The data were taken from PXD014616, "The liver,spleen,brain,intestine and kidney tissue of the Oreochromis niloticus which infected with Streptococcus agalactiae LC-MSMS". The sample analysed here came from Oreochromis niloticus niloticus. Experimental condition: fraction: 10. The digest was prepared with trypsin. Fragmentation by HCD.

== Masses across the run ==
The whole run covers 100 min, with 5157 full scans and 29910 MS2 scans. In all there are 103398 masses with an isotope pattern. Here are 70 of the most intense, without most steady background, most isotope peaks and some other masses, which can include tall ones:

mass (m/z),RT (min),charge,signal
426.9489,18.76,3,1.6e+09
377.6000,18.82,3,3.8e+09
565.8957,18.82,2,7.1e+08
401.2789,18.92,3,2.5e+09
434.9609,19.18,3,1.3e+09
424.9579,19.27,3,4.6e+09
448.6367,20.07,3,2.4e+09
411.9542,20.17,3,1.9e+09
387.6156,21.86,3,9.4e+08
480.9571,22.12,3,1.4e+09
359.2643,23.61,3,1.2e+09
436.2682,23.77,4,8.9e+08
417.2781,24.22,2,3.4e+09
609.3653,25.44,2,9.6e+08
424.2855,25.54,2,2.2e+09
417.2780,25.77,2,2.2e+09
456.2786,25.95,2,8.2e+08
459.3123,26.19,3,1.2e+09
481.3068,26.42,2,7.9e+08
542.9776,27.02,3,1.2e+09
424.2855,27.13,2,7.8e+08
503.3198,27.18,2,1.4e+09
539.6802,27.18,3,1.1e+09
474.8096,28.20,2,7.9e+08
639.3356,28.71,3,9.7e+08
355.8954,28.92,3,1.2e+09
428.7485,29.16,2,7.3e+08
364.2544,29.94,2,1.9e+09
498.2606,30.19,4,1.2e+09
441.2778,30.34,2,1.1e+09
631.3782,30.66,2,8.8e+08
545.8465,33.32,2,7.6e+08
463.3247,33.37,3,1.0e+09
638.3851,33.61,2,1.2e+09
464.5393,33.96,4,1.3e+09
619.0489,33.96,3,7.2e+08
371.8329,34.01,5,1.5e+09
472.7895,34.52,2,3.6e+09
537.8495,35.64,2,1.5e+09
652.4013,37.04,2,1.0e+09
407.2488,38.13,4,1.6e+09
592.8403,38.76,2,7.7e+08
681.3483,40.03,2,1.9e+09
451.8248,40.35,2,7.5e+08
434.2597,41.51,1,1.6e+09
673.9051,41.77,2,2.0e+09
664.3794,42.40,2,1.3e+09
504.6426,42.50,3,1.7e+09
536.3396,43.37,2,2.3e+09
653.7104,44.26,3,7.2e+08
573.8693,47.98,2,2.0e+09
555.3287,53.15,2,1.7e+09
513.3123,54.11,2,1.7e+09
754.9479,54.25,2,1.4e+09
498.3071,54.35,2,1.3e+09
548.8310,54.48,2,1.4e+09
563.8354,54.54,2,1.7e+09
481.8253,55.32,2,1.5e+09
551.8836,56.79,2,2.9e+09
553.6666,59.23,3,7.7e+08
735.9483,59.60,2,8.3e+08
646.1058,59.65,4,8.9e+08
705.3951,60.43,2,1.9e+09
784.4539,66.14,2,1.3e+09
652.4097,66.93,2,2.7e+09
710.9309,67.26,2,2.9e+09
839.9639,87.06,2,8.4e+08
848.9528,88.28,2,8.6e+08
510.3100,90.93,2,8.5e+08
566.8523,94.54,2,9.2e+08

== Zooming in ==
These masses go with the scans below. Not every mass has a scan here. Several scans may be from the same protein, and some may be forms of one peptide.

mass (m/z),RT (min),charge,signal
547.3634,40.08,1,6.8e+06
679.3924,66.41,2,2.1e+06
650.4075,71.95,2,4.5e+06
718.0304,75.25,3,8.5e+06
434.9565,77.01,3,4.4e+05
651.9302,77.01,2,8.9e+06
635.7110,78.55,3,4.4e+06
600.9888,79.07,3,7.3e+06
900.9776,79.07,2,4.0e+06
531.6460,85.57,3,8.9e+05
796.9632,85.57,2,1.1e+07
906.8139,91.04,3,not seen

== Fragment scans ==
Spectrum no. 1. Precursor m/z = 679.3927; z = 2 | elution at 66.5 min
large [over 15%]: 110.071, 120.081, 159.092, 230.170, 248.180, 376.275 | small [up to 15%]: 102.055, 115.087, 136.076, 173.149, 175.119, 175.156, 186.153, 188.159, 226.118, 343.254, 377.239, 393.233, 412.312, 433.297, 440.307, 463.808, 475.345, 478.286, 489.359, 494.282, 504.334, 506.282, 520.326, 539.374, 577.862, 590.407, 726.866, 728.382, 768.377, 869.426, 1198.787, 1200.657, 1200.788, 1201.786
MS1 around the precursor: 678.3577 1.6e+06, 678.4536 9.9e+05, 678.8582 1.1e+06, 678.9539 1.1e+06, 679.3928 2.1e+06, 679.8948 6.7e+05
Fragment ions: y1+ +K(+229.16) (376.275) | y2+ +I (489.359) | y3+ +T (590.407) | b1+ +(+229.16)-F (377.239) | b2+ +E (506.282) | b4+ +FD (768.377) | b5+ +T (869.426) | a2+ (478.286) | imm(E) (102.055) | imm(F) (120.081) | cleaved tag (230.170)
Proposed peptide: (+229.16)-FEFDTIK(+229.16) (high, 98%)
Source protein: Antithrombin-III (SERPINC1, I3JLQ7)

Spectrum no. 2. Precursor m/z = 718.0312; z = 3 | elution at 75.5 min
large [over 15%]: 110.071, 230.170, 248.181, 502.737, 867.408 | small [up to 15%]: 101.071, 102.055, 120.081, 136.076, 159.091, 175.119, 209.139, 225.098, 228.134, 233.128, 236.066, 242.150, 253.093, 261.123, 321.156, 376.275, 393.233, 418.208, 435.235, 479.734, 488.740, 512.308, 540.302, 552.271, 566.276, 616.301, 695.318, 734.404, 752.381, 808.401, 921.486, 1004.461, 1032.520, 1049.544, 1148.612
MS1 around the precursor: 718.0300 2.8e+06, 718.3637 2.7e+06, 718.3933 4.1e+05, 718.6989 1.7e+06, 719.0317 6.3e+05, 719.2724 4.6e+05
Fragment ions: y1+ +R (175.119) | y3+ +PY (435.235) | y4+ +M (566.276) | y5+ +E (695.318) | y6+ +L (808.401) | y7+ +L (921.486) | y8+ +Q (1049.544) | y9+ +V (1148.612) | b1+ +(+229.16)-Y (393.233) | b2+ +F (540.302) | b4+ +PD (752.381) | b5+ +D (867.408) | b6+ +H (1004.461) | b6++ (502.737) | b7++ +V (552.271) | b8++ +Q (616.301) | y2-NH3+ (321.156) | y3-NH3+ (418.208) | y8-NH3+ (1032.520) | a2+ (512.308) | int(DH-CO) (225.098) | int(VQ) (228.134) | int(PY-CO) (233.128) | int(QL) (242.150) | int(DH) (253.093) | int(PY) (261.123) | imm(Q) (101.071) | imm(E) (102.055) | imm(H) (110.071) | imm(F) (120.081) | imm(Y) (136.076) | cleaved tag (230.170)
Proposed peptide: (+229.16)-YFPDDHVQLLEMPYR (high, 99%)
Source protein: Antithrombin-III (SERPINC1, I3JLQ7)

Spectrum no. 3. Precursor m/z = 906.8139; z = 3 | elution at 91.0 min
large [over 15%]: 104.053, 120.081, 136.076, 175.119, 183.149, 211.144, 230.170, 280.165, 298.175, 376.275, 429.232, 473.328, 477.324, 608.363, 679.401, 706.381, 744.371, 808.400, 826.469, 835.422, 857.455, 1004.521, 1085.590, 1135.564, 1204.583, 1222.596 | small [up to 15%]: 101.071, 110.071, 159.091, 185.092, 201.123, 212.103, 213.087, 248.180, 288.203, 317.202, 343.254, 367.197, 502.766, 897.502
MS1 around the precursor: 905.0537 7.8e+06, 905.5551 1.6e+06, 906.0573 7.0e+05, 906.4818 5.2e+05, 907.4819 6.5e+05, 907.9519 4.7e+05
Fragment ions: y1+ +K(+229.16) (376.275) | y2+ +T (477.324) | y3+ +M (608.363) | y4+ +A (679.401) | y5+ +F (826.469) | y6+ +A (897.502) | y8+ +ST (1085.590) | b1+ +(+229.16)-S (317.202) | b5+ (744.371) | b6+ +I (857.455) | b7+ +F (1004.521) | b8+ +M (1135.564) | b9+ +S (1222.596) | b9-H2O+ (1204.583) | int(PI-CO) (183.149) | int(SP) (185.092) | int(IS) (201.123) | int(PI) (211.144) | int(SPI-H2O) (280.165) | int(SPI) (298.175) | imm(M) (104.053) | imm(F) (120.081) | cleaved tag (230.170)
Proposed peptide: (+229.16)-SPESNIFMSPISISTAFAMTK(+229.16) picked at isotope +1 (high, 99%)
Source protein: Antithrombin-III (SERPINC1, I3JLQ7)

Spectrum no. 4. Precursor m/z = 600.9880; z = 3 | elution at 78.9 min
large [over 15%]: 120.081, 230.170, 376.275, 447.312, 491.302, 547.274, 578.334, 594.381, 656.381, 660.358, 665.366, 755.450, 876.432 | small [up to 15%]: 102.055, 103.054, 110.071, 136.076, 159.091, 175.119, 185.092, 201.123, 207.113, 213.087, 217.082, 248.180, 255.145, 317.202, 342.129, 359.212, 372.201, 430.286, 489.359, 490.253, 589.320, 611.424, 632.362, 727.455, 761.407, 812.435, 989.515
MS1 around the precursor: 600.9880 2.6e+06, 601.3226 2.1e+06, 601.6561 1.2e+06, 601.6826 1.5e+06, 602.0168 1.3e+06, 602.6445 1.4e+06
Fragment ions: y1+ +K(+229.16) (376.275) | y2+ +D (491.302) | y3+ +S (578.334) | y4+ +S (665.366) | y5+ +F (812.435) | b1+ +(+229.16)-E (359.212) | b2+ +M (490.253) | b3+ +G (547.274) | b4+ +L (660.358) | b5+ +T (761.407) | b6+ +D (876.432) | b7+ +L (989.515) | a4+ (632.362) | int(TD) (217.082) | imm(E) (102.055) | imm(F) (120.081) | cleaved tag (230.170)
Proposed peptide: (+229.16)-EMGLTDLFSSDK(+229.16) (high, 99%)
Source protein: Antithrombin-III (SERPINC1, I3JLQ7)

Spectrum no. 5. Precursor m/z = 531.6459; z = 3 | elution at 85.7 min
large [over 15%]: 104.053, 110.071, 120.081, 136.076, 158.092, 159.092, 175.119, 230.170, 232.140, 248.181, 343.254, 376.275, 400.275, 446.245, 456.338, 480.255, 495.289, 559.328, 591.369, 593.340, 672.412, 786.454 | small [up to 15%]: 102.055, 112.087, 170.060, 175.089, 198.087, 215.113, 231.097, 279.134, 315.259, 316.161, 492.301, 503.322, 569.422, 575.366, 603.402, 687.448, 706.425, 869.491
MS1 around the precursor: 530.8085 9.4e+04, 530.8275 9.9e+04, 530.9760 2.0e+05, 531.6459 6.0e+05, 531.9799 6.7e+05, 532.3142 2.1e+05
Fragment ions: y1+ +R (175.119) | y2+ +G (232.140) | y4+ +FT (480.255) | y5+ +L (593.340) | y6+ +L (706.425) | b2+ +(+229.16)-ES (446.245) | b3+ +I (559.328) | b4+ +I (672.412) | b5+ +N (786.454) | y1-NH3+ (158.092) | y2-NH3+ (215.113) | y3-NH3+ (316.161) | b6-H2O+ (869.491) | imm(E) (102.055) | imm(R-NH3) (112.087) | imm(F) (120.081) | cleaved tag (230.170)
Proposed peptide: (+229.16)-ESIINTLLFTGR (high, 99%)
Source protein: Antithrombin-III (SERPINC1, I3JLQ7)

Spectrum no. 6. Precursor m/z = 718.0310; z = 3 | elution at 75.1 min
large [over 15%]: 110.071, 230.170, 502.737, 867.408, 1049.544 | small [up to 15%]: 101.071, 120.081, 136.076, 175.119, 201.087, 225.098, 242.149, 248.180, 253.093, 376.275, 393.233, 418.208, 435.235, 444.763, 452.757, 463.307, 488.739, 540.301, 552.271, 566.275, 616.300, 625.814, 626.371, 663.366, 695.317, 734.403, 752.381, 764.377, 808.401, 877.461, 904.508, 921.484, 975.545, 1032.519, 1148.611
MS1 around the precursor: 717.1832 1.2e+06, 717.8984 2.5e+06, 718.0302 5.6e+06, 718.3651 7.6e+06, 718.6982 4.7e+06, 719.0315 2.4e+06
The same precursor as scan 2 and at about the same time. The peaks in common include that scan's y1+, y3+, y4+, y5+, y6+, y7+, y8+ and y9+.
Fragment ions: y1+ +R (175.119) | y3+ +PY (435.235) | y4+ +M (566.275) | y5+ +E (695.317) | y6+ +L (808.401) | y7+ +L (921.484) | y8+ +Q (1049.544) | y9+ +V (1148.611) | b1+ +(+229.16)-Y (393.233) | b2+ +F (540.301) | b4+ +PD (752.381) | b5+ +D (867.408) | b6++ +H (502.737) | b7++ +V (552.271) | b8++ +Q (616.300) | y3-NH3+ (418.208) | y8-NH3+ (1032.519) | int(DH-CO) (225.098) | int(QL) (242.149) | int(DH) (253.093) | imm(Q) (101.071) | imm(H) (110.071) | imm(F) (120.081) | imm(Y) (136.076) | cleaved tag (230.170)
Proposed peptide: (+229.16)-YFPDDHVQLLEMPYR (high, 99%)
Source protein: Antithrombin-III (SERPINC1, I3JLQ7)

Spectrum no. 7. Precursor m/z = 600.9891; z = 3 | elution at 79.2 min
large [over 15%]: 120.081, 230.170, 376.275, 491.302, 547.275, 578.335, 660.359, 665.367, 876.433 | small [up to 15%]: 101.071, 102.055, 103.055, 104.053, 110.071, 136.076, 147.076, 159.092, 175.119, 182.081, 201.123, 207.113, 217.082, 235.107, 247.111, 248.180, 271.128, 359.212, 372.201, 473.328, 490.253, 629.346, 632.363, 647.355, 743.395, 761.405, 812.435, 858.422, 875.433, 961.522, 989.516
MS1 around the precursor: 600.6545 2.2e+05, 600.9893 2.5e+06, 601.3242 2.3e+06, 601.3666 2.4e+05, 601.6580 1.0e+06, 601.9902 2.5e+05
Same precursor as scan 4 and at about the same time. Shared peaks include scan 4's b5+, b6+, b7+, y1+, y2+, y3+, y4+ and y5+.
Fragment ions: y1+ +K(+229.16) (376.275) | y2+ +D (491.302) | y3+ +S (578.335) | y4+ +S (665.367) | y5+ +F (812.435) | b1+ +(+229.16)-E (359.212) | b2+ +M (490.253) | b3+ +G (547.275) | b4+ +L (660.359) | b5+ +T (761.405) | b6+ +D (876.433) | b7+ +L (989.516) | y4-H2O+ (647.355) | b5-H2O+ (743.395) | b6-H2O+ (858.422) | a4+ (632.363) | a7+ (961.522) | int(FS-CO) (207.113) | int(TD) (217.082) | int(FS) (235.107) | imm(E) (102.055) | imm(M) (104.053) | imm(F) (120.081) | cleaved tag (230.170)
Proposed peptide: (+229.16)-EMGLTDLFSSDK(+229.16) (high, 99%)
Source protein: Antithrombin-III (SERPINC1, I3JLQ7)

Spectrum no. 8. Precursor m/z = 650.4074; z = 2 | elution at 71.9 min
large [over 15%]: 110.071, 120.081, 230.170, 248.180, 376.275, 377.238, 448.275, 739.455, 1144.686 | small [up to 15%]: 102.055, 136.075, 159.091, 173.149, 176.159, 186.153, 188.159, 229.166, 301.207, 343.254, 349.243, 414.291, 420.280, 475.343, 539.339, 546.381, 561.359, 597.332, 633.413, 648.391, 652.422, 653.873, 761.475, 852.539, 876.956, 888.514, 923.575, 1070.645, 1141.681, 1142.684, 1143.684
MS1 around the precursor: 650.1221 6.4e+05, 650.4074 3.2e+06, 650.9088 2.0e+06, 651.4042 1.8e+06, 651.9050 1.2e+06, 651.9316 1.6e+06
Fragment ions: y1+ +K(+229.16) (376.275) | y2+ +Y (539.339) | y3+ +L (652.422) | y4+ +S (739.455) | y5+ +L (852.539) | y6+ +A (923.575) | b1+ +(+229.16)-F (377.238) | b2+ +A (448.275) | b3+ +L (561.359) | b4+ +S (648.391) | b5+ +L (761.475) | a1+ (349.243) | a2+ (420.280) | imm(F) (120.081) | imm(Y) (136.075) | cleaved tag (230.170)
Proposed peptide: (+229.16)-FALSLYK(+229.16) (high, 99%)
Source protein: Antithrombin-III (SERPINC1, I3JLQ7)

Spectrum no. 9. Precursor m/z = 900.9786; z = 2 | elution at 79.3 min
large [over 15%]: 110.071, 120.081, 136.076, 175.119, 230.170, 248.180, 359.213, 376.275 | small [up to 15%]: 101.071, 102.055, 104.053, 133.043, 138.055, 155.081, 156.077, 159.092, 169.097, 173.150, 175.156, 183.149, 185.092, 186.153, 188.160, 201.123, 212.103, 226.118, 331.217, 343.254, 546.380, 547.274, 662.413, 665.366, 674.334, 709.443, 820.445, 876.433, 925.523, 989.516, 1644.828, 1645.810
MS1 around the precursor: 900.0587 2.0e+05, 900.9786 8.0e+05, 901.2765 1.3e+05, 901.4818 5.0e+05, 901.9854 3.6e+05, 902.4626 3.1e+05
Same neutral mass as scan 4, at another charge and at about the same time. Shared peaks include scan 4's b1+, b3+, b6+, b7+, y1+ and y4+.
Fragment ions: y1+ +K(+229.16) (376.275) | y4+ +SSD (665.366) | y6+ +LF (925.523) | b1+ +(+229.16)-E (359.213) | b3+ +MG (547.274) | b6+ +LTD (876.433) | b7+ +L (989.516) | a1+ (331.217) | imm(E) (102.055) | imm(M) (104.053) | imm(F) (120.081) | cleaved tag (230.170)
Proposed peptide: (+229.16)-EMGLTDLFSSDK(+229.16) (high, 99%)
Source protein: Antithrombin-III (SERPINC1, I3JLQ7)

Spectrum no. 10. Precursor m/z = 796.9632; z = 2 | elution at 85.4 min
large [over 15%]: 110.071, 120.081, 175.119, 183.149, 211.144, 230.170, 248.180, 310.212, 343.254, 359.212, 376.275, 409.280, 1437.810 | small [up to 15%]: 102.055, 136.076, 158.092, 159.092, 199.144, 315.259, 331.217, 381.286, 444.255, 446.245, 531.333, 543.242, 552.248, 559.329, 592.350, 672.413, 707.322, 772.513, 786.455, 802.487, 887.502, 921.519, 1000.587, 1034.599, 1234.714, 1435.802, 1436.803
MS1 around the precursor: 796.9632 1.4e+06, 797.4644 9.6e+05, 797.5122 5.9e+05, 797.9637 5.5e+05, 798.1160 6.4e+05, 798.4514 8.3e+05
The same neutral mass as scan 5, at another charge and at about the same time. Shared peaks include that scan's b2+, b3+, b4+, b5+ and y1+.
Fragment ions: y1+ +R (175.119) | y8+ (921.519) | y9+ +I (1034.599) | y11+ +SI (1234.714) | b1+ +(+229.16)-E (359.212) | b2+ +S (446.245) | b3+ +I (559.329) | b4+ +I (672.413) | b5+ +N (786.455) | b6+ +T (887.502) | b7+ +L (1000.587) | y1-NH3+ (158.092) | a1+ (331.217) | a3+ (531.333) | imm(E) (102.055) | imm(F) (120.081) | cleaved tag (230.170)
Proposed peptide: (+229.16)-ESIINTLLFTGR (high, 99%)
Source protein: Antithrombin-III (SERPINC1, I3JLQ7)

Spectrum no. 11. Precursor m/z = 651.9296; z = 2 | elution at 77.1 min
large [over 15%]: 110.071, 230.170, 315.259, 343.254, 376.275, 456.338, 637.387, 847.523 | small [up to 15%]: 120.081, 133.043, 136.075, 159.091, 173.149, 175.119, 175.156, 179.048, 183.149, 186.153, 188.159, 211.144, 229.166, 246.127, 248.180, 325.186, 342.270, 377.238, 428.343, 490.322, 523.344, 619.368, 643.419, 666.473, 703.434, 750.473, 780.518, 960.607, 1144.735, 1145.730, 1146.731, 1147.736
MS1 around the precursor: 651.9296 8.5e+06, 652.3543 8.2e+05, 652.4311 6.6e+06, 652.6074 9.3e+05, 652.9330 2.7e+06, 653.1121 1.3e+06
Fragment ions: y1+ +K(+229.16) (376.275) | y2+ +F (523.344) | y3+ +N (637.387) | y4+ +L (750.473) | y5+ +P (847.523) | y6+ +L (960.607) | b1+ +(+229.16)-L (343.254) | b2+ +L (456.338) | b4+ +PL (666.473) | b5+ +N (780.518) | a1+ (315.259) | a2+ (428.343) | precursor-NH3++ (643.419) | int(LP-CO) (183.149) | int(LP) (211.144) | int(PLN) (325.186) | imm(F) (120.081) | cleaved tag (230.170)
Proposed peptide: (+229.16)-LLPLNFK(+229.16) (high, 99%)
Source protein: Antithrombin-III (SERPINC1, I3JLQ7)

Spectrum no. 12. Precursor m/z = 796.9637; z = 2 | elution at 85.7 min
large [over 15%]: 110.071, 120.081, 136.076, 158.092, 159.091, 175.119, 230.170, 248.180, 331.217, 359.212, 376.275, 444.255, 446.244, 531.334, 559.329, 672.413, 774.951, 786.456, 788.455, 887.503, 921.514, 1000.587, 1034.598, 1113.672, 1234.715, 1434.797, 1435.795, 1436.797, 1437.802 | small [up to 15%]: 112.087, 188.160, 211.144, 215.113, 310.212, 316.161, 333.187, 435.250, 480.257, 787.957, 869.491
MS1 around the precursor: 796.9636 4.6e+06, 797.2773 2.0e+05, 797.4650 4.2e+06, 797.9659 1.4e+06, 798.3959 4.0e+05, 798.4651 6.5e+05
Same precursor as scan 10 and at about the same time. The peaks in common include scan 10's b4+, b5+, b6+, b7+, y1+, y8+, y9+ and y11+.
Fragment ions: y1+ +R (175.119) | y3+ +TG (333.187) | y4+ +F (480.257) | y8+ (921.514) | y9+ +I (1034.598) | y11+ +SI (1234.715) | b1+ +(+229.16)-E (359.212) | b2+ +S (446.244) | b3+ +I (559.329) | b4+ +I (672.413) | b5+ +N (786.456) | b6+ +T (887.503) | b7+ +L (1000.587) | b8+ +L (1113.672) | y1-NH3+ (158.092) | y2-NH3+ (215.113) | y3-NH3+ (316.161) | b6-H2O+ (869.491) | a1+ (331.217) | a3+ (531.334) | precursor-H2O++ (787.957) | precursor-NH3++ (788.455) | imm(R-NH3) (112.087) | imm(F) (120.081) | cleaved tag (230.170)
Proposed peptide: (+229.16)-ESIINTLLFTGR (high, 99%)
Source protein: Antithrombin-III (SERPINC1, I3JLQ7)

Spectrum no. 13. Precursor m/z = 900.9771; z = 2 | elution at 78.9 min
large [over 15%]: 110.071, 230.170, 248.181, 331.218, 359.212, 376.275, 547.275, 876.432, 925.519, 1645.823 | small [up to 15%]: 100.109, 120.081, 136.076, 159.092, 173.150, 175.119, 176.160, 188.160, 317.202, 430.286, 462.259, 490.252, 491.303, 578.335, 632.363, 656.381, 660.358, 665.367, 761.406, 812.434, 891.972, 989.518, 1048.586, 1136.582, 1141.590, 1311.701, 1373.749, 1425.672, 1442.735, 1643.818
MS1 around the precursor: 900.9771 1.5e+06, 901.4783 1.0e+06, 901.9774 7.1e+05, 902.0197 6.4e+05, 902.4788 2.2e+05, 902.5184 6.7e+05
The same neutral mass as scan 4, in a different charge state and at about the same time. Shared peaks include scan 4's b5+, b6+, b7+, y1+, y2+, y3+, y4+ and y5+.
Fragment ions: y1+ +K(+229.16) (376.275) | y2+ +D (491.303) | y3+ +S (578.335) | y4+ +S (665.367) | y5+ +F (812.434) | y6+ +L (925.519) | y8+ +TD (1141.590) | y10+ +GL (1311.701) | y11+ +M (1442.735) | b1+ +(+229.16)-E (359.212) | b2+ +M (490.252) | b3+ +G (547.275) | b4+ +L (660.358) | b5+ +T (761.406) | b6+ +D (876.432) | b7+ +L (989.518) | b8+ +F (1136.582) | b11+ +SSD (1425.672) | a1+ (331.218) | a2+ (462.259) | a4+ (632.363) | precursor-H2O++ (891.972) | imm(F) (120.081) | cleaved tag (230.170)
Proposed peptide: (+229.16)-EMGLTDLFSSDK(+229.16) (high, 99%)
Source protein: Antithrombin-III (SERPINC1, I3JLQ7)

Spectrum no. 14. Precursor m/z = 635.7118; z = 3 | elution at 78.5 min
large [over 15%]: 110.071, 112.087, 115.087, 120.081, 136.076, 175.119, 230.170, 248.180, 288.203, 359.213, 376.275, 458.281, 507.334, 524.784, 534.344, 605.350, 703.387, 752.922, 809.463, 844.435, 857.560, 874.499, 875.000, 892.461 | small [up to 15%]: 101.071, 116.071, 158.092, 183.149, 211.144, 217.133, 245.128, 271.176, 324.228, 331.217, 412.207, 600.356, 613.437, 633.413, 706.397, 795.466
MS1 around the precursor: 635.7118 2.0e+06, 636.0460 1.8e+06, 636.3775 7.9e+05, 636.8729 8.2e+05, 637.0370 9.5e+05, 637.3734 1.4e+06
Fragment ions: y1+ +R (175.119) | y2+ +I (288.203) | y5+ +LVL (613.437) | y7+ +PF (857.560) | y8++ +R (507.334) | b1+ +(+229.16)-E (359.213) | b2+ +V (458.281) | b3+ +F (605.350) | b4+ +T (706.397) | b6+ +AD (892.461) | b7++ +R (524.784) | b10++ +PFL (703.387) | b11++ +V (752.922) | b12++ +L (809.463) | y1-NH3+ (158.092) | y2-NH3+ (271.176) | a1+ (331.217) | int(PF-CO) (217.133) | int(PF) (245.128) | imm(R-NH3) (112.087) | imm(F) (120.081) | cleaved tag (230.170)
Proposed peptide: (+229.16)-EVFTADRPFLVLIR (high, 99%)
Source protein: Antithrombin-III (SERPINC1, I3JLQ7)

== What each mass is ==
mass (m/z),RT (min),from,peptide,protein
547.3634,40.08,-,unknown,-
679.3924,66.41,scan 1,(+229.16)-FEFDTIK(+229.16),SERPINC1
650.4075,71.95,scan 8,(+229.16)-FALSLYK(+229.16),SERPINC1
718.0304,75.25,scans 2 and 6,(+229.16)-YFPDDHVQLLEMPYR,SERPINC1
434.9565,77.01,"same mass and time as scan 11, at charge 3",(+229.16)-LLPLNFK(+229.16),SERPINC1
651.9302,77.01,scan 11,(+229.16)-LLPLNFK(+229.16),SERPINC1
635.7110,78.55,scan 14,(+229.16)-EVFTADRPFLVLIR,SERPINC1
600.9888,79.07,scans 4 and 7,(+229.16)-EMGLTDLFSSDK(+229.16),SERPINC1
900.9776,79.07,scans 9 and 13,(+229.16)-EMGLTDLFSSDK(+229.16),SERPINC1
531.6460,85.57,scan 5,(+229.16)-ESIINTLLFTGR,SERPINC1
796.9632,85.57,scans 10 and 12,(+229.16)-ESIINTLLFTGR,SERPINC1
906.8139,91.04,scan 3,(+229.16)-SPESNIFMSPISISTAFAMTK(+229.16) picked at isotope +1,SERPINC1

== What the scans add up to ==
- Scans 1, 2, 3, 4, 5, 6, 7, 8, 9, 10, 11, 12, 13 and 14: 8 peptides of Antithrombin-III (SERPINC1, I3JLQ7). These scans cover residues 113-119, 126-146, 161-167, 225-231, 317-331, 393-404 and 456-481 of its 488 residues.